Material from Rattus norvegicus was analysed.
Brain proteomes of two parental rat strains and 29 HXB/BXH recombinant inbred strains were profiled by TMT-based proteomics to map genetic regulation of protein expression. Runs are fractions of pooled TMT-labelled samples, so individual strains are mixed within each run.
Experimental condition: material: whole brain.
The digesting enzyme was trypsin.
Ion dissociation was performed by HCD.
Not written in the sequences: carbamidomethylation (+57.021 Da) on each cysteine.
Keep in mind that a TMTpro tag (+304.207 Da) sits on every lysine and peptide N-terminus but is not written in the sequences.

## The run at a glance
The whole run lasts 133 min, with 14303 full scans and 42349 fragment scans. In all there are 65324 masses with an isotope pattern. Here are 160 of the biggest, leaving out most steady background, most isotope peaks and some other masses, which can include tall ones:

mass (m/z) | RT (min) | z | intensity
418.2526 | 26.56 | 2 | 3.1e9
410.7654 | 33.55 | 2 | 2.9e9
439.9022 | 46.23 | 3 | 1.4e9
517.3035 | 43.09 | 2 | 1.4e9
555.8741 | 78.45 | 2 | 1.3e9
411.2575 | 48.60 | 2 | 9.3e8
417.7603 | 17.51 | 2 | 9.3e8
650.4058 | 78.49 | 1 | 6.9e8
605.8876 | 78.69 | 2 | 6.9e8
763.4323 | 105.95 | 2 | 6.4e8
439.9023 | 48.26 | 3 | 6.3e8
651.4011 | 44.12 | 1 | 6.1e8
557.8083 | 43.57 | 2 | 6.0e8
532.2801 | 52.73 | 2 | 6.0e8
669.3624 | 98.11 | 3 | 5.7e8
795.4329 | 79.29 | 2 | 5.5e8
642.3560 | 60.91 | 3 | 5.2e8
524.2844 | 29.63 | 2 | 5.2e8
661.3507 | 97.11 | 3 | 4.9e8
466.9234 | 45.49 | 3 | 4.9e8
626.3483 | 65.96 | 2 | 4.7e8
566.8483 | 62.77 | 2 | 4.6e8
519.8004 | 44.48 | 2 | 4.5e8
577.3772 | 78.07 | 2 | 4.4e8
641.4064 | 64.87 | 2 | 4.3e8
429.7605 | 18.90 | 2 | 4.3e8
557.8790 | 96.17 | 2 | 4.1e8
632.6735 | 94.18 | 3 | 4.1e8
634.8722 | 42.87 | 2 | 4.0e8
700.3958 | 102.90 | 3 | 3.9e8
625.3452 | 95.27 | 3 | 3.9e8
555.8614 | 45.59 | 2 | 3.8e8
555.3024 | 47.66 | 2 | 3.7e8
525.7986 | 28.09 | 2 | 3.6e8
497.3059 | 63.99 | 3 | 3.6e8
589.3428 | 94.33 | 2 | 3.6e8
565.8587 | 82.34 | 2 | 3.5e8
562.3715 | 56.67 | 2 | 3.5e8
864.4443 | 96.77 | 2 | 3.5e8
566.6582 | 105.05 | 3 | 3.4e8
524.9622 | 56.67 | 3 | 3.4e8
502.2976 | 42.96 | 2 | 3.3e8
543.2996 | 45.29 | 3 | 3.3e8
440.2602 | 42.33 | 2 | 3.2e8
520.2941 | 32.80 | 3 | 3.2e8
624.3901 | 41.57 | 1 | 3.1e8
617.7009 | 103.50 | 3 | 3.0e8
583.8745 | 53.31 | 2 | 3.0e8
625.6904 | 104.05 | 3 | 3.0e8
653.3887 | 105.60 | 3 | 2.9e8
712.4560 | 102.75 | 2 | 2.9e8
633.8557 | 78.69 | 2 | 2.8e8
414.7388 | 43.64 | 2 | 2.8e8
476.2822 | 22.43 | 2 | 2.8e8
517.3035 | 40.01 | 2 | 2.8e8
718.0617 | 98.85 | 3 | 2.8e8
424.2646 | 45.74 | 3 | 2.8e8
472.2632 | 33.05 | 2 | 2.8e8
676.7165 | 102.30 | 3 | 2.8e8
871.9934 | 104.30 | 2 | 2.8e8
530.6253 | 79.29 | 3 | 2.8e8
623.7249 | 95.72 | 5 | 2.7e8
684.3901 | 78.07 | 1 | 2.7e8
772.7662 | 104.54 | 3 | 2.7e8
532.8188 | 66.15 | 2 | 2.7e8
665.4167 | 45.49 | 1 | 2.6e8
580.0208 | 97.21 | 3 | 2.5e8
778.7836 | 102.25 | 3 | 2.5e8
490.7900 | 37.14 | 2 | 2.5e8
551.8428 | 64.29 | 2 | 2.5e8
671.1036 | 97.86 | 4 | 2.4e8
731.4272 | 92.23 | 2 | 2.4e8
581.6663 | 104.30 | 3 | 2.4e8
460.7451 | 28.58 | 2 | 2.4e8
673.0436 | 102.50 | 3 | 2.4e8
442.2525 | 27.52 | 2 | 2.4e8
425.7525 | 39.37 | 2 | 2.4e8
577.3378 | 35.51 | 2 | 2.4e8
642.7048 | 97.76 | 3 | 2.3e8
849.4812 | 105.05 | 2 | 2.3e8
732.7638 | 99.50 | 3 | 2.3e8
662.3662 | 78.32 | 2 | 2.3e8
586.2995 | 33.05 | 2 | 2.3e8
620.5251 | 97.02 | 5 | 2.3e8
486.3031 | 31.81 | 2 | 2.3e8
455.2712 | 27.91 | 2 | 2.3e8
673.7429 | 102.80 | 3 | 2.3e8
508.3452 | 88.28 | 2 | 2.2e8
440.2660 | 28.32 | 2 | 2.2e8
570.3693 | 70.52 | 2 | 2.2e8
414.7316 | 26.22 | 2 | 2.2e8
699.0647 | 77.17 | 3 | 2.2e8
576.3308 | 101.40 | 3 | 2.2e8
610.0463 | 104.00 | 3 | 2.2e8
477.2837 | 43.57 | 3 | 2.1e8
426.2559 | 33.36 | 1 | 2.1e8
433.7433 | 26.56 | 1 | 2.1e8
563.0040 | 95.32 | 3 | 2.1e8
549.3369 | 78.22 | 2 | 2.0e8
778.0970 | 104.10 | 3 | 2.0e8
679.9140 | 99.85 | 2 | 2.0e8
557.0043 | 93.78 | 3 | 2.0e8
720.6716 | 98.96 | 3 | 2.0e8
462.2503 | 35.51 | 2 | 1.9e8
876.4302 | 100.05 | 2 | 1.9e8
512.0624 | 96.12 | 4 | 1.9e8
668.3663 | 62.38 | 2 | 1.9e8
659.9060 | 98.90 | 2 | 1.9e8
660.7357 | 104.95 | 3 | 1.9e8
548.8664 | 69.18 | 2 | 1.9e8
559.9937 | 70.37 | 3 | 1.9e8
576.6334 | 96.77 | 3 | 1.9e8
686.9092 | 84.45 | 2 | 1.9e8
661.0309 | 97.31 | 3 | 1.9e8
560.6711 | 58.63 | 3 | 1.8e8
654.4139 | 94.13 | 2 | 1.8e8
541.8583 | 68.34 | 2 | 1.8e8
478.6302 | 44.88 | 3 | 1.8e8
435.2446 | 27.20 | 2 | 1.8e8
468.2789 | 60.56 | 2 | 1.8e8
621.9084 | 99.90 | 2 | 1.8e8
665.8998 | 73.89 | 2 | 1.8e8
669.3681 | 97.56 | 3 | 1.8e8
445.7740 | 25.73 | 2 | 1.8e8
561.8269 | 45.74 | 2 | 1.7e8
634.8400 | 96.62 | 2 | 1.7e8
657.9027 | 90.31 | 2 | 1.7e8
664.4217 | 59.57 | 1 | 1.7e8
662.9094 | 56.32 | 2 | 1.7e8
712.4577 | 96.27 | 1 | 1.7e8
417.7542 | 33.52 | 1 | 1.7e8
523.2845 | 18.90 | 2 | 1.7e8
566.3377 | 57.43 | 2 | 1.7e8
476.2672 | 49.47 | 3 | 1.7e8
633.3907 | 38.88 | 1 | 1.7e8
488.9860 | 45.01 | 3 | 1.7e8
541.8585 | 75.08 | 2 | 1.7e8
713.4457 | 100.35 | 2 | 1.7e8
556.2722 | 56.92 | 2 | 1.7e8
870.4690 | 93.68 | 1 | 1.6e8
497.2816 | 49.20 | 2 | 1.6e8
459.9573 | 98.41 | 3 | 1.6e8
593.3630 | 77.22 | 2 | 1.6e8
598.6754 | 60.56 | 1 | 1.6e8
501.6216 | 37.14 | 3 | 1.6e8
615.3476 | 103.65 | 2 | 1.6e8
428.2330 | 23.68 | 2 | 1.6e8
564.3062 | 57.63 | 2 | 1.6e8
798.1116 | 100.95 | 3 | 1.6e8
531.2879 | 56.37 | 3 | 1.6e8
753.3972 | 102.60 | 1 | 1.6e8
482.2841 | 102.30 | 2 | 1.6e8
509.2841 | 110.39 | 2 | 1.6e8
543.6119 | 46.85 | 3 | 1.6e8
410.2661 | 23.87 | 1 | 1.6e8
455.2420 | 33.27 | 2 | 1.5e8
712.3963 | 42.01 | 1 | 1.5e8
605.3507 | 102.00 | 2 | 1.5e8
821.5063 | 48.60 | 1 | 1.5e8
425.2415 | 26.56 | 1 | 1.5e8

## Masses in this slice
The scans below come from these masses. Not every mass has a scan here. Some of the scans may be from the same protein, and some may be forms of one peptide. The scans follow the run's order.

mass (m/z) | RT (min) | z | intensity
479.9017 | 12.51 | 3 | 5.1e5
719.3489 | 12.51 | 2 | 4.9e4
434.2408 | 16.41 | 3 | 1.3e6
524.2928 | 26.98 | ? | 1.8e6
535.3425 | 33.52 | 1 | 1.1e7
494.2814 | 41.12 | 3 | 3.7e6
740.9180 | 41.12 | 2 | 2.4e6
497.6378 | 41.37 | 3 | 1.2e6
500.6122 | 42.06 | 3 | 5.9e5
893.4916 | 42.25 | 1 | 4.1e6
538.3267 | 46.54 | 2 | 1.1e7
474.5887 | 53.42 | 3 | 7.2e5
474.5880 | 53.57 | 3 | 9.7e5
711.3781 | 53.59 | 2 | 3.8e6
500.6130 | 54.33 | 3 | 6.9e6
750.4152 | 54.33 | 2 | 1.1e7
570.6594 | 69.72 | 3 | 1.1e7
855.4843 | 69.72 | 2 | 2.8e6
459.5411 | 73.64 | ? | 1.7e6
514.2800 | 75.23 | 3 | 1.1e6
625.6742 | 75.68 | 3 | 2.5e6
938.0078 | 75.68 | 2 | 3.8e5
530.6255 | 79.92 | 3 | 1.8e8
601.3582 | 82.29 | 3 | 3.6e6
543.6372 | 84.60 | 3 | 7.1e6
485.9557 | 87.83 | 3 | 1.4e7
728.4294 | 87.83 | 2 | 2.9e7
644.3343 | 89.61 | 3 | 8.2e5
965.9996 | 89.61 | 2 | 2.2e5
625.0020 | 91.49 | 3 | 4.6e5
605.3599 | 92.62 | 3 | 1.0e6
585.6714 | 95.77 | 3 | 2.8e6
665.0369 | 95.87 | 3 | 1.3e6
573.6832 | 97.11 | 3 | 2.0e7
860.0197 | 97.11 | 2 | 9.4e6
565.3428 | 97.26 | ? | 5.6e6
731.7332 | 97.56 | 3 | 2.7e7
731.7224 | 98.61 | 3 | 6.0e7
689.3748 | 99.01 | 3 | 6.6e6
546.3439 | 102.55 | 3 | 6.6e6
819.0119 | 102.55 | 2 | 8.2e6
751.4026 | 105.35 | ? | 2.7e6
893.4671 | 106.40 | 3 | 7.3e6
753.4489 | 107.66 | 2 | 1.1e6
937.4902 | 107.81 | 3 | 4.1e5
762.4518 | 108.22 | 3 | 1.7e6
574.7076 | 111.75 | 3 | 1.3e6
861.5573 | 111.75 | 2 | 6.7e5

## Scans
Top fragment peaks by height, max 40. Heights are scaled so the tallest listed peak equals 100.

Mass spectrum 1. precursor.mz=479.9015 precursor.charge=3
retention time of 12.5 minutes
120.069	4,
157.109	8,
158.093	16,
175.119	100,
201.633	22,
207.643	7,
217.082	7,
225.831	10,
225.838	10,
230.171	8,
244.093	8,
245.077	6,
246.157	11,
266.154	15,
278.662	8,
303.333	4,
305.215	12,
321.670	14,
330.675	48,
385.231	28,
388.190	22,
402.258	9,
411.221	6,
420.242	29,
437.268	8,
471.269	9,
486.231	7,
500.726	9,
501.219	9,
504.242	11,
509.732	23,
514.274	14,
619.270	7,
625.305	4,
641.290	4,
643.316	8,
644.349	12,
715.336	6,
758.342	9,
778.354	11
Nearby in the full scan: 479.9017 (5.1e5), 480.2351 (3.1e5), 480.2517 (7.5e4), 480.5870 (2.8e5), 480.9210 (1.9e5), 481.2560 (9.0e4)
Assignments: 175.119 [y1 +R], 402.258 [y3 +AR], 201.633 [y3++], 266.154 [y4++ +E], 330.675 [y5++ +E], 388.190 [y6++ +D], 509.732 [y8++ +QD], 420.242 [b1 +D], 778.354 [b4 +QDD], 157.109 [y1-H2O], 158.093 [y1-NH3], 385.231 [y3-NH3], 514.274 [y4-NH3], 643.316 [y5-NH3], 321.670 [y5-H2O++], 758.342 [y6-NH3], 500.726 [y8-H2O++], 501.219 [y8-NH3++], 217.082 [DE-CO internal], 244.093 [QD internal], 245.077 [DE internal], 486.231 [EEAR internal], 305.215 [intact tag]
Candidate: DQDDEEARR [0.99]

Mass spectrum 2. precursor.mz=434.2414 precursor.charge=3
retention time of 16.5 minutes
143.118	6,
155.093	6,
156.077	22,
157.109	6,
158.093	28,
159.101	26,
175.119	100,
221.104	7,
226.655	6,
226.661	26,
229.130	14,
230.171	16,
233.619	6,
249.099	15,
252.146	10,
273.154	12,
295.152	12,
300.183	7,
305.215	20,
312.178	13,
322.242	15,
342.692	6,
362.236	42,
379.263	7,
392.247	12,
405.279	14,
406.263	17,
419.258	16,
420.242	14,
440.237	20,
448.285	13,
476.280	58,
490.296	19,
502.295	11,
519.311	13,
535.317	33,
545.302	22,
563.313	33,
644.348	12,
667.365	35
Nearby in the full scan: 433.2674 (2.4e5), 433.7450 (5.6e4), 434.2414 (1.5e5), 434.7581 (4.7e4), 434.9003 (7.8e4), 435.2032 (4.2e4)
Assignments: 175.119 [y1 +R], 312.178 [y2 +H], 440.237 [y3 +Q], 667.365 [y6 +GGL], 362.236 [b1 +G], 476.280 [b2 +N], 563.313 [b3 +S], 157.109 [y1-H2O], 158.093 [y1-NH3], 295.152 [y2-NH3], 545.302 [b3-H2O], 448.285 [a2], 535.317 [a3], 305.215 [intact tag]
Candidate: GNSAGGLQHR [0.99]

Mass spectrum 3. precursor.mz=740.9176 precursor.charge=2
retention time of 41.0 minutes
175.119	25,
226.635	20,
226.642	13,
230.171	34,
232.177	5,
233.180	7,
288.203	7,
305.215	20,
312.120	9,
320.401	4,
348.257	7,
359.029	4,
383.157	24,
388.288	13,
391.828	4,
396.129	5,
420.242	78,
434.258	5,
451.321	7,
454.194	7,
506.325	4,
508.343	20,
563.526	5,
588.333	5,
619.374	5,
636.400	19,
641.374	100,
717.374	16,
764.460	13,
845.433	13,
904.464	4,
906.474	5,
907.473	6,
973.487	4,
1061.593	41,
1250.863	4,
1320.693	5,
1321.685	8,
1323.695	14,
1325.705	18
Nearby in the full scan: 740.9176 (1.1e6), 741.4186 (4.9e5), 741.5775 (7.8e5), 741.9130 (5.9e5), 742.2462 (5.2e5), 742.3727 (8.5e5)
Assignments: 451.321 [y1 +K], 508.343 [y2 +G], 636.400 [y3 +Q], 764.460 [y4 +Q], 1061.593 [y7 +PAE], 420.242 [b1 +D], 588.333 [b3 +PA], 717.374 [b4 +E], 845.433 [b5 +Q], 973.487 [b6 +Q], 619.374 [y3-NH3], 305.215 [intact tag]
Candidate: DPAEQQGK [0.99]

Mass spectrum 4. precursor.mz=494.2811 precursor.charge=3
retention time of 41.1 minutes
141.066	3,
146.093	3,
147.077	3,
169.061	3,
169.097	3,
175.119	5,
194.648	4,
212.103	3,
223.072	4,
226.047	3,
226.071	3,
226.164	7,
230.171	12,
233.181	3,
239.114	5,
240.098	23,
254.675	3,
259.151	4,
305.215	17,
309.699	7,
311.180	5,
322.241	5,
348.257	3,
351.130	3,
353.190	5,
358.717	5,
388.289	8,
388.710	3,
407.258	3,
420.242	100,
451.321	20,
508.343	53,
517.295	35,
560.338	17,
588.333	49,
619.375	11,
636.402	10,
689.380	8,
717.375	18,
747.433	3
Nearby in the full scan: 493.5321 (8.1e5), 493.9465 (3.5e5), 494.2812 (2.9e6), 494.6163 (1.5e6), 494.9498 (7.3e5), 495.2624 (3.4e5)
The same neutral mass as scan 3, in a different charge state and at about the same time. Shared peaks include scan 3's b1, b3, b4, y1, y2 and y3.
Assignments: 451.321 [y1 +K], 226.164 [y1++], 508.343 [y2 +G], 254.675 [y2++], 636.402 [y3 +Q], 420.242 [b1 +D], 517.295 [b2 +P], 588.333 [b3 +A], 717.375 [b4 +E], 619.375 [y3-NH3], 747.433 [y4-NH3], 560.338 [a3], 689.380 [a4], 169.097 [PA internal], 305.215 [intact tag]
Candidate: DPAEQQGK [0.99]

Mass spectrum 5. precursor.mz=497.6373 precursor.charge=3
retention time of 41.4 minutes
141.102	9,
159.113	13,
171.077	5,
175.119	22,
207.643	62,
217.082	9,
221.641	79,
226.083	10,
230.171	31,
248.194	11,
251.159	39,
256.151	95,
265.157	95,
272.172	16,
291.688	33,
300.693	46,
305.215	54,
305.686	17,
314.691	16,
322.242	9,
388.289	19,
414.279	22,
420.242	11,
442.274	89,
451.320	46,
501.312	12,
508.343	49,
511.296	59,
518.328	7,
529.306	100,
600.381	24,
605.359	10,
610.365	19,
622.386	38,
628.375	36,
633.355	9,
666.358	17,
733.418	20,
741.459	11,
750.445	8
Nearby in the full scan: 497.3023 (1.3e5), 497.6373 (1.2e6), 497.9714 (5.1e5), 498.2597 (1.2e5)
Assignments: 451.320 [y1 +K], 508.343 [y2 +G], 622.386 [y3 +N], 750.445 [y4 +Q], 442.274 [b1 +H], 221.641 [b1++], 529.306 [b2 +S], 265.157 [b2++], 628.375 [b3 +V], 314.691 [b3++], 741.459 [b4 +I], 605.359 [y3-NH3], 733.418 [y4-NH3], 511.296 [b2-H2O], 256.151 [b2-H2O++], 610.365 [b3-H2O], 305.686 [b3-H2O++], 414.279 [a1], 501.312 [a2], 600.381 [a3], 305.215 [intact tag]
Candidate: HSVIQNGK [0.99]

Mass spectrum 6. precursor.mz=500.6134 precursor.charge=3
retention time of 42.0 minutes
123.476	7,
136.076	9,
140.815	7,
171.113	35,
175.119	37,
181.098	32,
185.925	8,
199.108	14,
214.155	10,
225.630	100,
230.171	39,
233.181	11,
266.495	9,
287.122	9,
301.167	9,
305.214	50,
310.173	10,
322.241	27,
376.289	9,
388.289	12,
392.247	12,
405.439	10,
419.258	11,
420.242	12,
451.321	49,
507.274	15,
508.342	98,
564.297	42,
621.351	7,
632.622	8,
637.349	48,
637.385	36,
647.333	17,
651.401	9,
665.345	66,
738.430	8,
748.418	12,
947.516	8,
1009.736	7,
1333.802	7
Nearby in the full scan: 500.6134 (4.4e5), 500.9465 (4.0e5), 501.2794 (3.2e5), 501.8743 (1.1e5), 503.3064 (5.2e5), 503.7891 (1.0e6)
Assignments: 451.321 [y1 +K], 508.342 [y2 +G], 637.385 [y3 +E], 738.430 [y4 +T], 392.247 [b1 +S], 507.274 [b2 +D], 564.297 [b3 +G], 665.345 [b4 +T], 647.333 [b4-H2O], 637.349 [a4], 305.214 [intact tag]
Candidate: SDGTPTEGK [0.99]

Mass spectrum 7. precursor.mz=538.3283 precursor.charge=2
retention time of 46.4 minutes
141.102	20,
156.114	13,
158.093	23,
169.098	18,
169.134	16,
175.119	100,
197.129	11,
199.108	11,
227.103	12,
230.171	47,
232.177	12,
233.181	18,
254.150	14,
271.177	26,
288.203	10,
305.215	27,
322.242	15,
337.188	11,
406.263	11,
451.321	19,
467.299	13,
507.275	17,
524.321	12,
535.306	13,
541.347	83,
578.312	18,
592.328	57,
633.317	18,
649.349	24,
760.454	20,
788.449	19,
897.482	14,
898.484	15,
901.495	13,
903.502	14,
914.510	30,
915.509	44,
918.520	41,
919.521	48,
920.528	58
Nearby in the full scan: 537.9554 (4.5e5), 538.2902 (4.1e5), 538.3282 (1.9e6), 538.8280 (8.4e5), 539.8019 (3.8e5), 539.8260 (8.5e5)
Assignments: 175.119 [y1 +R], 288.203 [y2 +I], 541.347 [y5 +GPV], 271.177 [y5++], 406.263 [b1 +T], 535.306 [b2 +E], 592.328 [b3 +G], 788.449 [b5 +PV], 158.093 [y1-NH3], 467.299 [y4-NH3], 524.321 [y5-NH3], 760.454 [a5], 254.150 [GPV internal], 305.215 [intact tag]
Candidate: TEGPVIR [0.75]; something unlisted [0.25]

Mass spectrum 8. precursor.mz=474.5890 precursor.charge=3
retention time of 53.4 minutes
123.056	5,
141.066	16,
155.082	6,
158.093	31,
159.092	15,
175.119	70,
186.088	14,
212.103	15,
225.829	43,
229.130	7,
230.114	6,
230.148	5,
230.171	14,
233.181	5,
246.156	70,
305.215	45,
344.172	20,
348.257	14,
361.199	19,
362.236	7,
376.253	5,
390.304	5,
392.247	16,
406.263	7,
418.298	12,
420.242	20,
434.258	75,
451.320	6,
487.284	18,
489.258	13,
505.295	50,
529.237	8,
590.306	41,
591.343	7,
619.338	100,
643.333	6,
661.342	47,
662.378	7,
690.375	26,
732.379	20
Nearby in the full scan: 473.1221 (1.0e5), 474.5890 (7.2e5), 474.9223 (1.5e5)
Assignments: 175.119 [y1 +R], 361.199 [y2 +W], 489.258 [y3 +Q], 590.306 [y4 +T], 661.342 [y5 +A], 732.379 [y6 +A], 434.258 [b1 +E], 505.295 [b2 +A], 619.338 [b3 +N], 690.375 [b4 +A], 158.093 [y1-NH3], 344.172 [y2-NH3], 643.333 [y5-H2O], 487.284 [b2-H2O], 406.263 [a1], 591.343 [a3], 662.378 [a4], 186.088 [AN internal], 212.103 [TQ-H2O internal], 230.114 [TQ internal], 159.092 [immonium W], 305.215 [intact tag]
Candidate: EANAAATQWR [0.99]

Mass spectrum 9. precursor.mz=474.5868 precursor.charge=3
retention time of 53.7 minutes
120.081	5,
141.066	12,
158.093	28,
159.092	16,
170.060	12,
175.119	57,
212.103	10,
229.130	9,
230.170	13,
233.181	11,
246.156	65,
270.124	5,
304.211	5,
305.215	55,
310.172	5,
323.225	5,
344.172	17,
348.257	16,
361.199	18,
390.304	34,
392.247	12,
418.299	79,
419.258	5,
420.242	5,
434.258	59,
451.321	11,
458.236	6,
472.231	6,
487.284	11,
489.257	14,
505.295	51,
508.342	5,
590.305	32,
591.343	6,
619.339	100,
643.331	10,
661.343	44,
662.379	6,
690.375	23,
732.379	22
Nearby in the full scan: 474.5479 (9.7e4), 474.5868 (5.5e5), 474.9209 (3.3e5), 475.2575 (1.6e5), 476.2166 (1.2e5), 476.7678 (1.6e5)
The same precursor as scan 8 and at about the same time. Shared peaks include scan 8's b3, b4, y1, y2, y3, y4, y5 and y6.
Assignments: 175.119 [y1 +R], 361.199 [y2 +W], 489.257 [y3 +Q], 590.305 [y4 +T], 661.343 [y5 +A], 732.379 [y6 +A], 434.258 [b1 +E], 505.295 [b2 +A], 619.339 [b3 +N], 690.375 [b4 +A], 158.093 [y1-NH3], 344.172 [y2-NH3], 472.231 [y3-NH3], 643.331 [y5-H2O], 487.284 [b2-H2O], 591.343 [a3], 662.379 [a4], 159.092 [immonium W], 305.215 [intact tag]
Candidate: EANAAATQWR [0.99]

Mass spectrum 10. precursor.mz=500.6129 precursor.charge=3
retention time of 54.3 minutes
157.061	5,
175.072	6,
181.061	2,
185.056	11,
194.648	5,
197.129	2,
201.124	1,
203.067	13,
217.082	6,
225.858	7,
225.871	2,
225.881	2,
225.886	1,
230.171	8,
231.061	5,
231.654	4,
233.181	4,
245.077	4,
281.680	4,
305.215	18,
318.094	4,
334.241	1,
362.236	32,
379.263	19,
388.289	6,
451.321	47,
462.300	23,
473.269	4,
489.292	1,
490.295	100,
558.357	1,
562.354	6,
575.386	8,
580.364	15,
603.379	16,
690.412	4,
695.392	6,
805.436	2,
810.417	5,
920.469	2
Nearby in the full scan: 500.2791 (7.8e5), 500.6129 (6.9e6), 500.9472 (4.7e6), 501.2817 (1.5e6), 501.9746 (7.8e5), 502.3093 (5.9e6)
Assignments: 451.321 [y1 +K], 580.364 [y2 +E], 695.392 [y3 +D], 810.417 [y4 +D], 362.236 [b1 +G], 490.295 [b2 +Q], 603.379 [b3 +L], 690.412 [b4 +S], 805.436 [b5 +D], 920.469 [b6 +D], 562.354 [y2-H2O], 281.680 [y2-H2O++], 473.269 [b2-NH3], 334.241 [a1], 462.300 [a2], 575.386 [a3], 175.072 [SD-CO internal], 185.056 [SD-H2O internal], 201.124 [LS internal], 203.067 [SD internal], 217.082 [DE-CO internal], 231.061 [DD internal], 245.077 [DE internal], 318.094 [SDD internal], 305.215 [intact tag]
Candidate: GQLSDDEK [0.99]

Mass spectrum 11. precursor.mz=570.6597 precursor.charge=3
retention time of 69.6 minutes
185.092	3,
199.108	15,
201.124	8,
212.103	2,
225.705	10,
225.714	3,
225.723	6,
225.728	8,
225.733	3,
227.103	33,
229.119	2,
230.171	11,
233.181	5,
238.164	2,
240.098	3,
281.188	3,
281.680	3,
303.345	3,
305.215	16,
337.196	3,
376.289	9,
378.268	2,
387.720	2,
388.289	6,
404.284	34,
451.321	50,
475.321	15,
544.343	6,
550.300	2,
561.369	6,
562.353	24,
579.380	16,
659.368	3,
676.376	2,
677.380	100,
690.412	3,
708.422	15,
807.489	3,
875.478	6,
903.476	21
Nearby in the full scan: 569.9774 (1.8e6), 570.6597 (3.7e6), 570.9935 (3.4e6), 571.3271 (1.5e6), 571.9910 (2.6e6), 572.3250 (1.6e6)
Assignments: 451.321 [y1 +K], 579.380 [y2 +Q], 708.422 [y3 +E], 807.489 [y4 +V], 404.284 [b1 +V], 475.321 [b2 +A], 562.353 [b3 +S], 677.380 [b4 +D], 903.476 [b6 +PE], 561.369 [y2-H2O], 281.680 [y2-NH3++], 690.412 [y3-H2O], 544.343 [b3-H2O], 659.368 [b4-H2O], 376.289 [a1], 875.478 [a6], 199.108 [PE-CO internal], 201.124 [EV-CO internal], 227.103 [PE internal], 229.119 [EV internal], 305.215 [intact tag]
Candidate: VASDPEVEQK [0.99]

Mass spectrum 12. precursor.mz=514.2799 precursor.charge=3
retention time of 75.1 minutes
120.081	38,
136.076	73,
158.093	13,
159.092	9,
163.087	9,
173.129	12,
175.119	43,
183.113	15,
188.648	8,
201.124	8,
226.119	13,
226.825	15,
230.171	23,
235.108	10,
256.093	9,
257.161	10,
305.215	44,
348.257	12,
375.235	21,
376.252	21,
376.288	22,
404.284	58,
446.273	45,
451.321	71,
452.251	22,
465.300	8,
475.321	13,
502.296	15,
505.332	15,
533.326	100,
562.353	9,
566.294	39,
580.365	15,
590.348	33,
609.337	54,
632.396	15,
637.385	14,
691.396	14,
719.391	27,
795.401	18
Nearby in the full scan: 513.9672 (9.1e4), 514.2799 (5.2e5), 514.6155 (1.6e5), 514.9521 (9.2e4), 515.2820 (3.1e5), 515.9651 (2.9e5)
Assignments: 175.119 [y1 +R], 375.235 [y3 +TV], 446.273 [y4 +A], 609.337 [y5 +Y], 795.401 [y7 +GE], 404.284 [b1 +V], 533.326 [b2 +E], 632.396 [b3 +V], 158.093 [y1-NH3], 257.161 [y2-NH3], 376.288 [a1], 505.332 [a2], 173.129 [TV-CO internal], 183.113 [TV-H2O internal], 201.124 [TV internal], 235.108 [YA internal], 136.076 [immonium Y], 305.215 [intact tag]
Candidate: VEVNGEYATVR [0.90]

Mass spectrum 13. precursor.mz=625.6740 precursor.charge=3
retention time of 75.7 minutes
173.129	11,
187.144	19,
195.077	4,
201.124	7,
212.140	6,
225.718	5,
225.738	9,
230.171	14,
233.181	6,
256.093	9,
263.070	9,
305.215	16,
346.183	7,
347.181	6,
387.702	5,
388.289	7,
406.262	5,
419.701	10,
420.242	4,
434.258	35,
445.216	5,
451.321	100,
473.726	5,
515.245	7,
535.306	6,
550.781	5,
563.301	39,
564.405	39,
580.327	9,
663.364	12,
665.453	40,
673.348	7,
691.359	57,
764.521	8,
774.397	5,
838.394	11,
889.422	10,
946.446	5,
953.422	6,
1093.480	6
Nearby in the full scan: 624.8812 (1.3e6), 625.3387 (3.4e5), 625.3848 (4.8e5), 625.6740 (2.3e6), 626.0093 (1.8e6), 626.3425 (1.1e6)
Assignments: 451.321 [y1 +K], 564.405 [y2 +L], 665.453 [y3 +T], 764.521 [y4 +V], 434.258 [b1 +E], 563.301 [b2 +E], 691.359 [b3 +Q], 838.394 [b4 +M(ox)], 953.422 [b5 +D], 673.348 [b3-H2O], 774.397 [b4-CH4SO], 889.422 [b5-CH4SO], 946.446 [b6-CH4SO], 1093.480 [b7-H2O], 406.262 [a1], 535.306 [a2], 663.364 [a3], 173.129 [TV-CO internal], 201.124 [TV internal], 263.070 [M(ox)D internal], 305.215 [intact tag]
Candidate: EEQM(ox)DGTVTLK [0.99]

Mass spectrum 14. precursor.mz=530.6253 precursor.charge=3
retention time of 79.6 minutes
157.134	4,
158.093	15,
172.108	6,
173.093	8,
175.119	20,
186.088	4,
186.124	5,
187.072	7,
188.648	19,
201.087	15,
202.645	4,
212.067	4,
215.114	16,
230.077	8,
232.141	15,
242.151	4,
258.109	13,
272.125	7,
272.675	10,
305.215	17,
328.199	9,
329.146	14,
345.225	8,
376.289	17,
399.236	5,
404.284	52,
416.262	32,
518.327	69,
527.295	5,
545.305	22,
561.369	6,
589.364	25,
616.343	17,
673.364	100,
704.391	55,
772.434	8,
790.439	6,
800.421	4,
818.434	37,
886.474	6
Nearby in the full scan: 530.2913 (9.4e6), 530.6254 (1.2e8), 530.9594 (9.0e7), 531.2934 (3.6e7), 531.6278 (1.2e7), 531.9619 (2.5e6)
Assignments: 175.119 [y1 +R], 232.141 [y2 +G], 345.225 [y3 +L], 416.262 [y4 +A], 545.305 [y5 +E], 616.343 [y6 +A], 673.364 [y7 +G], 772.434 [y8 +V], 886.474 [y9 +N], 404.284 [b1 +V], 518.327 [b2 +N], 589.364 [b3 +A], 704.391 [b4 +D], 818.434 [b5 +N], 158.093 [y1-NH3], 215.114 [y2-NH3], 328.199 [y3-NH3], 399.236 [y4-NH3], 527.295 [y5-H2O], 800.421 [b5-H2O], 376.289 [a1], 561.369 [a3], 790.439 [a5], 173.093 [AE-CO internal], 186.088 [NA internal], 187.072 [AD internal], 201.087 [AE internal], 230.077 [DN internal], 242.151 [ALG internal], 258.109 [GAE internal], 272.125 [AEA internal], 329.146 [DNV internal], 305.215 [intact tag]
Candidate: VNADNVGAEALGR [0.99]

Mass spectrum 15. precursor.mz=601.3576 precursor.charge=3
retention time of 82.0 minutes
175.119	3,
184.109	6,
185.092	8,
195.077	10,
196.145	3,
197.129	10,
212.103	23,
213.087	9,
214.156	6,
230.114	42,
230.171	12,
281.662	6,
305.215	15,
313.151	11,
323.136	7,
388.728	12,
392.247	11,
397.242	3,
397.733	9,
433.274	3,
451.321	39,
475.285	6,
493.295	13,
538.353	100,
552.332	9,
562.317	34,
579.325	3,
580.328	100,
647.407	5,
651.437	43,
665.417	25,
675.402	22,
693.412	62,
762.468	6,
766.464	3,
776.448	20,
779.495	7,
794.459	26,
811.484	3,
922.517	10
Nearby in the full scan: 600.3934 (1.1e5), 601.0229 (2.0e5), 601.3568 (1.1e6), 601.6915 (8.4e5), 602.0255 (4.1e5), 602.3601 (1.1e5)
Assignments: 451.321 [y1 +K], 538.353 [y2 +S], 651.437 [y3 +L], 779.495 [y4 +Q], 392.247 [b1 +S], 493.295 [b2 +T], 580.328 [b3 +S], 693.412 [b4 +I], 794.459 [b5 +T], 922.517 [b6 +Q], 762.468 [y4-NH3], 475.285 [b2-H2O], 562.317 [b3-H2O], 675.402 [b4-H2O], 776.448 [b5-H2O], 552.332 [a3], 665.417 [a4], 766.464 [a5], 212.103 [TQ-H2O internal], 230.114 [TQ internal], 305.215 [intact tag]
Candidate: STSITQTQLSK [0.99]

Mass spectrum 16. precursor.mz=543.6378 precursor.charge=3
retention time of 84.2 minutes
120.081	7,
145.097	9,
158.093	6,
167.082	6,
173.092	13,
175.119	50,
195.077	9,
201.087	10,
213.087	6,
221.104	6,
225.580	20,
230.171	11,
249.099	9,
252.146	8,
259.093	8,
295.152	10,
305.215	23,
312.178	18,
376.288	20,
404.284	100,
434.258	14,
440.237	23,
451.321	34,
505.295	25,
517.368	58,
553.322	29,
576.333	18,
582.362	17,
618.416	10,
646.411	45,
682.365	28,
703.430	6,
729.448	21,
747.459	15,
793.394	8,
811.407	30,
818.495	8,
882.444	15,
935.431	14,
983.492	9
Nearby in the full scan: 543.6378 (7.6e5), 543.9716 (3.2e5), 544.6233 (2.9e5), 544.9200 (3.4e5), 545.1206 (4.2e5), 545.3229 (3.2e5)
Assignments: 175.119 [y1 +R], 312.178 [y2 +H], 440.237 [y3 +Q], 553.322 [y4 +I], 682.365 [y5 +E], 811.407 [y6 +E], 882.444 [y7 +A], 983.492 [y8 +T], 404.284 [b1 +V], 517.368 [b2 +L], 646.411 [b3 +E], 747.459 [b4 +T], 818.495 [b5 +A], 158.093 [y1-NH3], 295.152 [y2-NH3], 793.394 [y6-H2O], 729.448 [b4-H2O], 376.288 [a1], 618.416 [a3], 145.097 [TA-CO internal], 173.092 [TA internal], 201.087 [AE internal], 259.093 [EE internal], 305.215 [intact tag]
Candidate: VLETAEEIQHR [0.99]

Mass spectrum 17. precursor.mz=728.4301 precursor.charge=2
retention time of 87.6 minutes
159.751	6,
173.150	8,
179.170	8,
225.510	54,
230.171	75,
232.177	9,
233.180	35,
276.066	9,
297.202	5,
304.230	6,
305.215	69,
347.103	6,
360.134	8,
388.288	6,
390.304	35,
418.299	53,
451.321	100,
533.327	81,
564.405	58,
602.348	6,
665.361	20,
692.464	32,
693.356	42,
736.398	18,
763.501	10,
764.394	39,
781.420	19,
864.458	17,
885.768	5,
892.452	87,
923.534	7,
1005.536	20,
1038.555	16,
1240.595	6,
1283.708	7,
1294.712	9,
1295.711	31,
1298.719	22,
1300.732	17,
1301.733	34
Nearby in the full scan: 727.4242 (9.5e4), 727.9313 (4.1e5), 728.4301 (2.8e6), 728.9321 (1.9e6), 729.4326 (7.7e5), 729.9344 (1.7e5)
Assignments: 451.321 [y1 +K], 564.405 [y2 +L], 692.464 [y3 +Q], 763.501 [y4 +A], 923.534 [y5 +C], 1038.555 [y6 +D], 418.299 [b1 +L], 533.327 [b2 +D], 693.356 [b3 +C], 764.394 [b4 +A], 892.452 [b5 +Q], 1005.536 [b6 +L], 390.304 [a1], 665.361 [a3], 736.398 [a4], 864.458 [a5], 276.066 [DC internal], 347.103 [DCA internal], 360.134 [CAQ internal], 305.215 [intact tag]
Candidate: LDCAQLK [0.99]

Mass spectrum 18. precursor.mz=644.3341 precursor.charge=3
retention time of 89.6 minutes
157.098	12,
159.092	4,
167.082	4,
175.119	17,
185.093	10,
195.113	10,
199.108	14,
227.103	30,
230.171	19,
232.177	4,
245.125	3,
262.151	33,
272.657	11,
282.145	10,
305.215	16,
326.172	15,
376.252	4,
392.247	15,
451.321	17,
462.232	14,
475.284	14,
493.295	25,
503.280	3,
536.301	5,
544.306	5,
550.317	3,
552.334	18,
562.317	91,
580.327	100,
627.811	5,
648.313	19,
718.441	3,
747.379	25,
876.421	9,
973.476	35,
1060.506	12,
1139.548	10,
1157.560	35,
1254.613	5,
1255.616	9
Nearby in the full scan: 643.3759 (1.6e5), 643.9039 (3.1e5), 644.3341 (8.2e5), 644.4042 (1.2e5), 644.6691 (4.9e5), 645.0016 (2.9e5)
Assignments: 175.119 [y1 +R], 262.151 [y2 +S], 462.232 [y4 +AE], 648.313 [y5 +W], 747.379 [y6 +V], 876.421 [y7 +E], 973.476 [y8 +P], 1060.506 [y9 +S], 1157.560 [y10 +P], 1254.613 [y11 +P], 627.811 [y11++], 392.247 [b1 +S], 493.295 [b2 +T], 580.327 [b3 +S], 245.125 [y2-NH3], 1139.548 [y10-H2O], 475.284 [b2-H2O], 562.317 [b3-H2O], 552.334 [a3], 157.098 [SP-CO internal], 167.082 [SP-H2O internal], 185.093 [SP internal], 195.113 [PP internal], 199.108 [PE-CO internal], 227.103 [PE internal], 282.145 [SPP internal], 326.172 [PEV internal], 159.092 [immonium W], 305.215 [intact tag]
Candidate: STSPPPSPEVWAESR [0.99]

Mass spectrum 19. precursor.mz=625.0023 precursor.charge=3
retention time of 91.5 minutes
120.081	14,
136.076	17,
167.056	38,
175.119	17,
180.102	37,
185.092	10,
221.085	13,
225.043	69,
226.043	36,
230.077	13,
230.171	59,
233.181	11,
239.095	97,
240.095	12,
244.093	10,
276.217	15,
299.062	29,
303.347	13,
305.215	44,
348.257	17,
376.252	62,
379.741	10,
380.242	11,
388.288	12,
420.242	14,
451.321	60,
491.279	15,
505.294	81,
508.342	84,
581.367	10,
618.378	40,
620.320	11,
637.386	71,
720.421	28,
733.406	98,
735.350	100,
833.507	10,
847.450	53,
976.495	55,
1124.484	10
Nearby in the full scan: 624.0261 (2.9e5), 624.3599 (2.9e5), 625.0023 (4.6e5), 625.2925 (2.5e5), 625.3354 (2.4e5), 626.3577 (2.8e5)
Assignments: 451.321 [y1 +K], 508.342 [y2 +G], 637.386 [y3 +E], 376.252 [b1 +A], 505.294 [b2 +E], 618.378 [b3 +L], 733.406 [b4 +D], 847.450 [b5 +N], 976.495 [b6 +E], 720.421 [y4-CH4SO], 833.507 [y5-CH4SO], 348.257 [a1], 230.077 [DN internal], 244.093 [NE internal], 305.215 [intact tag]
Candidate: AELDNELM(ox)EGK [0.99]

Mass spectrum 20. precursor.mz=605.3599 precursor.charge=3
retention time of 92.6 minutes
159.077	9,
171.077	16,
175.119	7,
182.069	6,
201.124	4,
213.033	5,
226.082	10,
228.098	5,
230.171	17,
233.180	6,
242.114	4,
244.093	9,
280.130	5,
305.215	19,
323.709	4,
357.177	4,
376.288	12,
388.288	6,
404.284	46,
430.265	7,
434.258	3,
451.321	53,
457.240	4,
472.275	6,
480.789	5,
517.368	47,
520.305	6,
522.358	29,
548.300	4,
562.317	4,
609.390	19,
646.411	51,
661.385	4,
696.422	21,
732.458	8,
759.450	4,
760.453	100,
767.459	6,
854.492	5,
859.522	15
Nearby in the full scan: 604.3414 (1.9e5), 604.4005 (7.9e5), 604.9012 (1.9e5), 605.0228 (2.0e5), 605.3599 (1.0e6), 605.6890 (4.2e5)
Assignments: 451.321 [y1 +K], 522.358 [y2 +A], 609.390 [y3 +S], 696.422 [y4 +S], 767.459 [y5 +A], 854.492 [y6 +S], 404.284 [b1 +V], 517.368 [b2 +I], 646.411 [b3 +E], 760.453 [b4 +N], 859.522 [b5 +V], 376.288 [a1], 732.458 [a4], 159.077 [SA internal], 201.124 [VT internal], 226.082 [EN-H2O internal], 244.093 [EN internal], 357.177 [IEN internal], 305.215 [intact tag]
Candidate: VIENVTSASSAK [0.99]

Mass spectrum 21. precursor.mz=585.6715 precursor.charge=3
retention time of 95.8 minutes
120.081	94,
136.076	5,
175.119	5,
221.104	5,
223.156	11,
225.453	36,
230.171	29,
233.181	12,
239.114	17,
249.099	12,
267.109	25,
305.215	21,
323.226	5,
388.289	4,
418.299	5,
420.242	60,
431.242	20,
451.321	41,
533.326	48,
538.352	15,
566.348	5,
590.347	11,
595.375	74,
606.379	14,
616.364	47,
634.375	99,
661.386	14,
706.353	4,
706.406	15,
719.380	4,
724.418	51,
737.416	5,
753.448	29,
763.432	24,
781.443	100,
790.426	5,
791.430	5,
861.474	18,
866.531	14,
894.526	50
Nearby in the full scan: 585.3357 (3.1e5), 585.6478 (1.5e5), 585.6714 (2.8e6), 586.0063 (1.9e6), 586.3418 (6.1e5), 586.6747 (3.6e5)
Assignments: 451.321 [y1 +K], 538.352 [y2 +S], 595.375 [y3 +G], 724.418 [y4 +E], 861.474 [y5 +H], 431.242 [y5++], 420.242 [b1 +D], 533.326 [b2 +L], 634.375 [b3 +T], 781.443 [b4 +F], 894.526 [b5 +L], 706.406 [y4-H2O], 616.364 [b3-H2O], 763.432 [b4-H2O], 606.379 [a3], 753.448 [a4], 866.531 [a5], 239.114 [HE-CO internal], 249.099 [HE-H2O internal], 267.109 [HE internal], 120.081 [immonium F], 305.215 [intact tag]
Candidate: DLTFLHEGSK [0.99]

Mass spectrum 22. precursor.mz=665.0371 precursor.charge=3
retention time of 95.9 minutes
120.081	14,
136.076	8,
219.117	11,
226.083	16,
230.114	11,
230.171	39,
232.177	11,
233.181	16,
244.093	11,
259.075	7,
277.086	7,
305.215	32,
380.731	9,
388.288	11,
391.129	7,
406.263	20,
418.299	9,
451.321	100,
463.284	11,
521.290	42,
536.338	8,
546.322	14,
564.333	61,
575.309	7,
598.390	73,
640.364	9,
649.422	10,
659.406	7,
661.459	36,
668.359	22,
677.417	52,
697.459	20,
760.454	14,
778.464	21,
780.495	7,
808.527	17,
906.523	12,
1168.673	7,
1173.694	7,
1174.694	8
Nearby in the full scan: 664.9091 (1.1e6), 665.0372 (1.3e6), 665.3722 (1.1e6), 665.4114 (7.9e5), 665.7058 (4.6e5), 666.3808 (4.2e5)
Assignments: 451.321 [y1 +K], 598.390 [y2 +F], 697.459 [y3 +V], 406.263 [b1 +T], 463.284 [b2 +G], 564.333 [b3 +T], 677.417 [b4 +L], 778.464 [b5 +T], 906.523 [b6 +Q], 780.495 [y4-CH4SO], 546.322 [b3-H2O], 659.406 [b4-H2O], 760.454 [b5-H2O], 536.338 [a3], 649.422 [a4], 226.083 [NE-H2O internal], 230.114 [TQ internal], 244.093 [NE internal], 259.075 [EM(ox)-H2O internal], 277.086 [EM(ox) internal], 391.129 [NEM(ox) internal], 120.081 [immonium F], 305.215 [intact tag]
Candidate: TGTLTQNEM(ox)VFK [0.99]

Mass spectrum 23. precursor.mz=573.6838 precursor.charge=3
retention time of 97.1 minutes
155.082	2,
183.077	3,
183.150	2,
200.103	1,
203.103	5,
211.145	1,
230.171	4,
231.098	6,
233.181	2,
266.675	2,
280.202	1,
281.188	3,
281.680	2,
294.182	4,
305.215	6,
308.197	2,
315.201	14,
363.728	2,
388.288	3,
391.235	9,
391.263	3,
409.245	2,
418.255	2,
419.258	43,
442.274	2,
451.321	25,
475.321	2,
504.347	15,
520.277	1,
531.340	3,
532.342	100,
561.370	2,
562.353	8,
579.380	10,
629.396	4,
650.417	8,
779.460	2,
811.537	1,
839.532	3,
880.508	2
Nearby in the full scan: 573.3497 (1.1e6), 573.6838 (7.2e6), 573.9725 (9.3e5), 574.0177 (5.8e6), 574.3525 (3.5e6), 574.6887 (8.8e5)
Assignments: 451.321 [y1 +K], 579.380 [y2 +Q], 650.417 [y3 +A], 779.460 [y4 +E], 880.508 [y5 +T], 419.258 [b1 +N], 532.342 [b2 +L], 629.396 [b3 +P], 839.532 [b5 +PL], 561.370 [y2-H2O], 562.353 [y2-NH3], 281.680 [y2-NH3++], 391.263 [a1], 504.347 [a2], 811.537 [a5], 183.150 [LP-CO internal], 200.103 [AQ internal], 203.103 [TE-CO internal], 211.145 [LP internal], 231.098 [TE internal], 308.197 [LPP internal], 409.245 [PPLT internal], 305.215 [intact tag]
Candidate: NLPPLTEAQK [0.99]

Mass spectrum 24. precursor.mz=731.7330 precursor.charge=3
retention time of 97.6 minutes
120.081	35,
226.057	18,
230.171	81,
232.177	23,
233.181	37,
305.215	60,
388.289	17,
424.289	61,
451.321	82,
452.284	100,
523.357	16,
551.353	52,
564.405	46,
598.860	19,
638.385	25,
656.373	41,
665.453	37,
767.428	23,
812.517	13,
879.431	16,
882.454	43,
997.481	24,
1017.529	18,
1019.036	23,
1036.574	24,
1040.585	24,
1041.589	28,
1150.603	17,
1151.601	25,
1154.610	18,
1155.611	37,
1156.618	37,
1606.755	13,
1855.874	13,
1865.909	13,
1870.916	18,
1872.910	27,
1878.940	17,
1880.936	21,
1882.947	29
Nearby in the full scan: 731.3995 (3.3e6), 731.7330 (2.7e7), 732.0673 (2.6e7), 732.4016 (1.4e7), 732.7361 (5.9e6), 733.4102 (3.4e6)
Assignments: 451.321 [y1 +K], 564.405 [y2 +L], 665.453 [y3 +T], 812.517 [y4 +F], 598.860 [y7++ +RNN], 656.373 [y8++ +D], 452.284 [b1 +F], 551.353 [b2 +V], 638.385 [b3 +S], 767.428 [b4 +E], 882.454 [b5 +D], 997.481 [b6 +D], 424.289 [a1], 523.357 [a2], 120.081 [immonium F], 305.215 [intact tag]
Candidate: FVSEDDRNNFTLK [0.99]

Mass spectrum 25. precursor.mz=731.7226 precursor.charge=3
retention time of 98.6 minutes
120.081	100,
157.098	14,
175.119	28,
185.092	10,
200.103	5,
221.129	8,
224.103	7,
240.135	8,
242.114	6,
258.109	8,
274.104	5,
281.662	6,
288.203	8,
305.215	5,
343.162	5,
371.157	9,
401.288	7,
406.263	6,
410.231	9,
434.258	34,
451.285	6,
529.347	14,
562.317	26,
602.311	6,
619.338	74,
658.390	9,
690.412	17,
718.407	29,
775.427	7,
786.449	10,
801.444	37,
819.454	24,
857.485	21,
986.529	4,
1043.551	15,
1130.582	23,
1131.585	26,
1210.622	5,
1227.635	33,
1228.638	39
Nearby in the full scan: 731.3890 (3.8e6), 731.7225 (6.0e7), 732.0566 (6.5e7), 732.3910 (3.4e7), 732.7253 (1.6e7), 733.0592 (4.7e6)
Assignments: 175.119 [y1 +R], 288.203 [y2 +I], 401.288 [y3 +L], 529.347 [y4 +Q], 658.390 [y5 +E], 786.449 [y6 +Q], 857.485 [y7 +A], 986.529 [y8 +E], 1043.551 [y9 +G], 1130.582 [y10 +S], 1227.635 [y11 +P], 434.258 [b1 +E], 562.317 [b2 +Q], 619.338 [b3 +G], 718.407 [b4 +V], 819.454 [b5 +T], 602.311 [b3-NH3], 801.444 [b5-H2O], 406.263 [a1], 690.412 [a4], 157.098 [GV internal], 185.092 [PS internal], 200.103 [AQ internal], 224.103 [PSG-H2O internal], 242.114 [PSG internal], 258.109 [QE internal], 274.104 [SGE internal], 371.157 [PSGE internal], 120.081 [immonium F], 305.215 [intact tag], 1131.585 [y10 isotope], 1228.638 [y11 isotope]
Candidate: EQGVTFPSGEAQEQLIR [0.99]

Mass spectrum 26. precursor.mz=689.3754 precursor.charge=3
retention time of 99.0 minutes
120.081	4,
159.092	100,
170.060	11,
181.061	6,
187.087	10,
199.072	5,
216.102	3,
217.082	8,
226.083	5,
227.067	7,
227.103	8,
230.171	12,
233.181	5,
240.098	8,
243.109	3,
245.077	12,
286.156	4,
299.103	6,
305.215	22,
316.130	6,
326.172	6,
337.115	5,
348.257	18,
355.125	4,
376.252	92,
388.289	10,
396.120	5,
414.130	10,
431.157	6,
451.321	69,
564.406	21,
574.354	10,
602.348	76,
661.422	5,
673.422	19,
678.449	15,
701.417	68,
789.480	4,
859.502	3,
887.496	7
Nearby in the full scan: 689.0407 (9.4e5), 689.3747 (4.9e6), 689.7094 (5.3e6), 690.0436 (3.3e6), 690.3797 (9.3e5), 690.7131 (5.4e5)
Assignments: 451.321 [y1 +K], 564.406 [y2 +L], 678.449 [y3 +N], 376.252 [b1 +A], 602.348 [b3 +PE], 701.417 [b4 +V], 887.496 [b5 +W], 661.422 [y3-NH3], 789.480 [y4-NH3], 348.257 [a1], 574.354 [a3], 673.422 [a4], 859.502 [a5], 217.082 [ED-CO internal], 227.067 [ED-H2O internal], 227.103 [PE internal], 243.109 [QN internal], 245.077 [ED internal], 286.156 [VW internal], 316.130 [WE internal], 326.172 [PEV internal], 431.157 [WED internal], 159.092 [immonium W], 305.215 [intact tag]
Candidate: APEVWEDEQNLK [0.99]

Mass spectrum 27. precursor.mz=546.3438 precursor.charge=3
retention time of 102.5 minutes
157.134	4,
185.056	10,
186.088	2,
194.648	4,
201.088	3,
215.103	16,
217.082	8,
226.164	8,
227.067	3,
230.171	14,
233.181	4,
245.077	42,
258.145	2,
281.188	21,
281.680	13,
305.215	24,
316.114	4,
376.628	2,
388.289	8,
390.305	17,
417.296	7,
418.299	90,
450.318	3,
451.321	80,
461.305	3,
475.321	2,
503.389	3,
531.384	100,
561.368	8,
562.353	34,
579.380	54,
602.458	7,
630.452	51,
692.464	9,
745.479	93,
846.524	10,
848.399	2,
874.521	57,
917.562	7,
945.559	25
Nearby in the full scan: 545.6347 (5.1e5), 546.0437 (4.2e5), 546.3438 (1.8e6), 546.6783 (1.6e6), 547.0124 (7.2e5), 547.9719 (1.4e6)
Assignments: 451.321 [y1 +K], 226.164 [y1++], 579.380 [y2 +Q], 692.464 [y3 +I], 418.299 [b1 +L], 531.384 [b2 +L], 630.452 [b3 +V], 745.479 [b4 +D], 874.521 [b5 +E], 945.559 [b6 +A], 561.368 [y2-H2O], 562.353 [y2-NH3], 281.680 [y2-NH3++], 390.305 [a1], 503.389 [a2], 602.458 [a3], 846.524 [a5], 917.562 [a6], 201.088 [EA internal], 215.103 [VD internal], 217.082 [DE-CO internal], 227.067 [DE-H2O internal], 245.077 [DE internal], 316.114 [DEA internal], 305.215 [intact tag]
Candidate: LLVDEAIQK [0.99]

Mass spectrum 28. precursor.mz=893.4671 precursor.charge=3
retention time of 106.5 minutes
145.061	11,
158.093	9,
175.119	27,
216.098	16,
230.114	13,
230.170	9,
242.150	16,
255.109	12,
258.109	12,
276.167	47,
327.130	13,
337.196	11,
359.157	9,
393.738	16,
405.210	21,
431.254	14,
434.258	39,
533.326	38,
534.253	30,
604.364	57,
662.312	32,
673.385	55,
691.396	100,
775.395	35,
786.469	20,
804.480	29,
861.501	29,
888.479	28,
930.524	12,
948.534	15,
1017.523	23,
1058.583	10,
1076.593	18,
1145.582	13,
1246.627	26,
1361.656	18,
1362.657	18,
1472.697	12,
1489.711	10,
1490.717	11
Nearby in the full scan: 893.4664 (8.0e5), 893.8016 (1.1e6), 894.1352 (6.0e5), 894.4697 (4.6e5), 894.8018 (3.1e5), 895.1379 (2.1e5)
Assignments: 175.119 [y1 +R], 276.167 [y2 +T], 405.210 [y3 +E], 534.253 [y4 +E], 662.312 [y5 +Q], 775.395 [y6 +L], 888.479 [y7 +L], 1017.523 [y8 +E], 1145.582 [y9 +Q], 1246.627 [y10 +T], 1361.656 [y11 +D], 1489.711 [y12 +Q], 434.258 [b1 +E], 533.326 [b2 +V], 604.364 [b3 +A], 691.396 [b4 +S], 804.480 [b5 +L], 861.501 [b6 +G], 948.534 [b7 +S], 1076.593 [b8 +Q], 158.093 [y1-NH3], 1472.697 [y12-NH3], 673.385 [b4-H2O], 786.469 [b5-H2O], 930.524 [b7-H2O], 1058.583 [b8-H2O], 145.061 [GS internal], 216.098 [SQ internal], 230.114 [TQ internal], 242.150 [QL internal], 258.109 [QE internal], 359.157 [TQE internal], 1362.657 [y11 isotope], 1490.717 [y12 isotope]
Candidate: EVASLGSQLQDTQELLQEETR [0.99]

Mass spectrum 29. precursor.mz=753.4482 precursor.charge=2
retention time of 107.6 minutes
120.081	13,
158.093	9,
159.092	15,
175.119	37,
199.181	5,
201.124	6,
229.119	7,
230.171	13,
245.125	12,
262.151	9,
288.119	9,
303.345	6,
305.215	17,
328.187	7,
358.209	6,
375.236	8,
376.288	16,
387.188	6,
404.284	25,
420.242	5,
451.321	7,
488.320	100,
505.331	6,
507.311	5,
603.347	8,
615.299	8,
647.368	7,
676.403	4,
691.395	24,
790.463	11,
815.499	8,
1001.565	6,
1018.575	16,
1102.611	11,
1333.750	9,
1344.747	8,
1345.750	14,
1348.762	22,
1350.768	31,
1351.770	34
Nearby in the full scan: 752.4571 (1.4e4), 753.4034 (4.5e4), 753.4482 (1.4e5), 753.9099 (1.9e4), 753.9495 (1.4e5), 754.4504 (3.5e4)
Assignments: 175.119 [y1 +R], 262.151 [y2 +S], 375.236 [y3 +L], 488.320 [y4 +I], 603.347 [y5 +D], 815.499 [y7 +VL], 1001.565 [y9 +GE], 1102.611 [y10 +T], 404.284 [b1 +V], 505.331 [b2 +T], 691.395 [b4 +GE], 790.463 [b5 +V], 1018.575 [b7 +LD], 158.093 [y1-NH3], 245.125 [y2-NH3], 358.209 [y3-NH3], 376.288 [a1], 201.124 [LS internal], 229.119 [EV internal], 288.119 [TGE internal], 328.187 [VLD internal], 387.188 [TGEV internal], 305.215 [intact tag]
Candidate: VTGEVLDILSR [0.99]

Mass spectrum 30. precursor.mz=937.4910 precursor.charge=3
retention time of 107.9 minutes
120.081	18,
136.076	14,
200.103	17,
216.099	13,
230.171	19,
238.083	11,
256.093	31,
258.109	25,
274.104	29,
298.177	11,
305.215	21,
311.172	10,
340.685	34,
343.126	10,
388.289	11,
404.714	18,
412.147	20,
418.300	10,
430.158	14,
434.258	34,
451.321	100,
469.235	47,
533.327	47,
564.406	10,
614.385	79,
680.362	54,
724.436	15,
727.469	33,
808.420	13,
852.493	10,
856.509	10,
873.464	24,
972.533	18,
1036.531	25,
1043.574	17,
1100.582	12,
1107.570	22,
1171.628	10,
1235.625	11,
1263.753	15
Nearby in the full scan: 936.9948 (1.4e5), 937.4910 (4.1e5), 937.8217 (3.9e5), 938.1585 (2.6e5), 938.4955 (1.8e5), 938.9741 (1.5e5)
Assignments: 451.321 [y1 +K], 614.385 [y2 +Y], 727.469 [y3 +L], 856.509 [y4 +E], 1100.582 [y6 +DE], 434.258 [b1 +E], 533.327 [b2 +V], 680.362 [b3 +M(ox)], 808.420 [b4 +Q], 1036.531 [b6 +EV], 1107.570 [b7 +A], 1235.625 [b8 +Q], 873.464 [b5-CH4SO], 972.533 [b6-CH4SO], 1043.574 [b7-CH4SO], 1171.628 [b8-CH4SO], 200.103 [AQ internal], 216.099 [SQ internal], 258.109 [QE internal], 120.081 [immonium F], 136.076 [immonium Y], 305.215 [intact tag]
Candidate: EVM(ox)QEVAQLSQFDEELYK [0.99]

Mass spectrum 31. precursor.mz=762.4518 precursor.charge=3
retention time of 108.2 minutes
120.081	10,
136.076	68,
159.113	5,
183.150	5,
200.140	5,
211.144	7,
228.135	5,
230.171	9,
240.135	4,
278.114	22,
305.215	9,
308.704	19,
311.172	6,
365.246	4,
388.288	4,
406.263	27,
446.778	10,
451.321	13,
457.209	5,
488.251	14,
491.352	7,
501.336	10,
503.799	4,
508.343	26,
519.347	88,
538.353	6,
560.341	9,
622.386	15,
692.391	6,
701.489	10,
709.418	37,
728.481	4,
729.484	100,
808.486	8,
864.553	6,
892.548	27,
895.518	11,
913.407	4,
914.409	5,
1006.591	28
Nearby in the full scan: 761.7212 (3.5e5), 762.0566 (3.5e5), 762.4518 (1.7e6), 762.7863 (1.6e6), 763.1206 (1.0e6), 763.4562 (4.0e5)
Assignments: 451.321 [y1 +K], 508.343 [y2 +G], 622.386 [y3 +N], 709.418 [y4 +S], 808.486 [y5 +V], 895.518 [y6 +S], 406.263 [b1 +T], 519.347 [b2 +I], 729.484 [b4 +PL], 892.548 [b5 +Y], 1006.591 [b6 +N], 692.391 [y4-NH3], 501.336 [b2-H2O], 491.352 [a2], 701.489 [a4], 864.553 [a5], 183.150 [IP-CO internal], 200.140 [NL-CO internal], 211.144 [IP internal], 228.135 [NL internal], 278.114 [YN internal], 488.251 [PLYN internal], 136.076 [immonium Y], 305.215 [intact tag]
Candidate: TIPLYNLTGLSVSNGK [0.99]

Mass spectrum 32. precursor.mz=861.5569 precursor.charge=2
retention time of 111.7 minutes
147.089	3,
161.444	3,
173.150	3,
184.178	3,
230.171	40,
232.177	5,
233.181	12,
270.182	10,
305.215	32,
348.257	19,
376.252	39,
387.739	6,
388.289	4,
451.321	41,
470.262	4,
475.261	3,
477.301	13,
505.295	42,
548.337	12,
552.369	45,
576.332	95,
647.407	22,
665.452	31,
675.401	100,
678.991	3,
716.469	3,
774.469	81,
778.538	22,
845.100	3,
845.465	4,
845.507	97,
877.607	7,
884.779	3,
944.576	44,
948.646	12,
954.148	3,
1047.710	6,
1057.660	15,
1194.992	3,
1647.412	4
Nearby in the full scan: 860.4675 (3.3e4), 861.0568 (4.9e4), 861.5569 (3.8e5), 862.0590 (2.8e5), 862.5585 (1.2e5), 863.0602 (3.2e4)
Assignments: 451.321 [y1 +K], 552.369 [y2 +T], 665.452 [y3 +L], 778.538 [y4 +L], 877.607 [y5 +V], 948.646 [y6 +A], 1047.710 [y7 +V], 376.252 [b1 +A], 505.295 [b2 +E], 576.332 [b3 +A], 675.401 [b4 +V], 774.469 [b5 +V], 845.507 [b6 +A], 944.576 [b7 +V], 1057.660 [b8 +L], 348.257 [a1], 477.301 [a2], 548.337 [a3], 647.407 [a4], 270.182 [AVV internal], 305.215 [intact tag]
Candidate: AEAVVAVLLTK [0.99]

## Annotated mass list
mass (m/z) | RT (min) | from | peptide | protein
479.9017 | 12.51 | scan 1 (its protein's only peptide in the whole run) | DQDDEEARR | Slc8a1 (rests on one peptide)
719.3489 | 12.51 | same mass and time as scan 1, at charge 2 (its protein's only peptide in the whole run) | DQDDEEARR | Slc8a1 (rests on one peptide)
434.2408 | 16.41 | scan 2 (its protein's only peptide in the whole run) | GNSAGGLQHR | Ptprd (rests on one peptide)
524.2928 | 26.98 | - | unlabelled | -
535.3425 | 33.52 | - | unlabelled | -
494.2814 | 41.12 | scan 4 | DPAEQQGK | Eif4g1
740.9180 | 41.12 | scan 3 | DPAEQQGK | Eif4g1
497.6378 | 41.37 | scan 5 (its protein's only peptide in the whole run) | HSVIQNGK | Mark3 (rests on one peptide)
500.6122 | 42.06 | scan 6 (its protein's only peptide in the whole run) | SDGTPTEGK | Thoc5 (rests on one peptide)
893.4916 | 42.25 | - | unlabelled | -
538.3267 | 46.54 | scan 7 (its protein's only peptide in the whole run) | TEGPVIR (uncertain) | Xkr7, if the peptide is right (rests on one peptide)
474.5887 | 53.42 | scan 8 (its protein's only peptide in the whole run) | EANAAATQWR | Homer3 (rests on one peptide)
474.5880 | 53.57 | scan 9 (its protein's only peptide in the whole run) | EANAAATQWR | Homer3 (rests on one peptide)
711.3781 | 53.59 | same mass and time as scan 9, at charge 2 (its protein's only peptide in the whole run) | EANAAATQWR | Homer3 (rests on one peptide)
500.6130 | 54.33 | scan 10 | GQLSDDEK | Myh11
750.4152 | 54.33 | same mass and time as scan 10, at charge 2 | GQLSDDEK | Myh11
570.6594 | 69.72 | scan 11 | VASDPEVEQK | Anln
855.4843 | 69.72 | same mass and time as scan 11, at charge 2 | VASDPEVEQK | Anln
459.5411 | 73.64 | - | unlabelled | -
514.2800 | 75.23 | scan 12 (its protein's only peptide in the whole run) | VEVNGEYATVR | Tbce (rests on one peptide)
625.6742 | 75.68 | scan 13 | EEQM(ox)DGTVTLK | Ddb1
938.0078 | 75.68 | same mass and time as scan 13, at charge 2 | EEQM(ox)DGTVTLK | Ddb1
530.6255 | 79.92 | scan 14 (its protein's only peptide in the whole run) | VNADNVGAEALGR | Hemoglobin subunit beta-2 (P11517) (or a close relative) (rests on one peptide)
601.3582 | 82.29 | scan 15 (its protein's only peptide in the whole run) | STSITQTQLSK | Mt-nd5 (rests on one peptide)
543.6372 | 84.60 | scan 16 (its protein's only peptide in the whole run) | VLETAEEIQHR | Spta1 (rests on one peptide)
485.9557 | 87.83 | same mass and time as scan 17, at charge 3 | LDCAQLK | Cnp
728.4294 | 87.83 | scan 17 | LDCAQLK | Cnp
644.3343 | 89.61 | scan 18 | STSPPPSPEVWAESR | Dmtn
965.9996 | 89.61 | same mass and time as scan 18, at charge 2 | STSPPPSPEVWAESR | Dmtn
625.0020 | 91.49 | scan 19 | AELDNELM(ox)EGK | Prp4k
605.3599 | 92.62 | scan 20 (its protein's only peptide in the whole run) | VIENVTSASSAK | Zfp638 (rests on one peptide)
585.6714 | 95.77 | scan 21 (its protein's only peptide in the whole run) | DLTFLHEGSK | Rapgefl1 (rests on one peptide)
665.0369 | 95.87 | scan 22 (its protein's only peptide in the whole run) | TGTLTQNEM(ox)VFK | Atp9a (rests on one peptide)
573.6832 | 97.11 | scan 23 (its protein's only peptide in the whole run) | NLPPLTEAQK | Cops7a (rests on one peptide)
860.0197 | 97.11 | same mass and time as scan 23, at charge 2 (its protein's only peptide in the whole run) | NLPPLTEAQK | Cops7a (rests on one peptide)
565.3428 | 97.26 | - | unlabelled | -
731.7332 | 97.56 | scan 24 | FVSEDDRNNFTLK | Hspa4
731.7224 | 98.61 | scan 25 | EQGVTFPSGEAQEQLIR | Fasn
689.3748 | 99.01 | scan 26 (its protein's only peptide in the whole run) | APEVWEDEQNLK | Ptprn2 (rests on one peptide)
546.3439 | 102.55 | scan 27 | LLVDEAIQK | Sars1
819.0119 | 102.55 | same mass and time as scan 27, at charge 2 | LLVDEAIQK | Sars1
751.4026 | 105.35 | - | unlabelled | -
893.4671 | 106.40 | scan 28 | EVASLGSQLQDTQELLQEETR | Myh11
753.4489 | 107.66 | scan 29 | VTGEVLDILSR | Flot1
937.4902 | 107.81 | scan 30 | EVM(ox)QEVAQLSQFDEELYK | Sars1
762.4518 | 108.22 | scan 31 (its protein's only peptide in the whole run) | TIPLYNLTGLSVSNGK | Myo1d (rests on one peptide)
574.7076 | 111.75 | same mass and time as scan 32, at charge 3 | AEAVVAVLLTK | Fasn
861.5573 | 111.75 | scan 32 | AEAVVAVLLTK | Fasn

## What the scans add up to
- Scans 10 and 28: 2 peptides of Myosin heavy chain 11 (Myh11, A0A8I5ZNN9). These scans cover residues 5-12 and 1316-1336 of its 1980 residues.
- Scans 25 and 32: 2 peptides of Fatty acid synthase (Fasn, P12785). These scans cover residues 225-235 and 258-274 of its 2505 residues.
- Scans 27 and 30: 2 peptides of Serine--tRNA ligase, cytoplasmic (Sars1, Q6P799). These scans cover residues 108-116 and 232-249 of its 512 residues.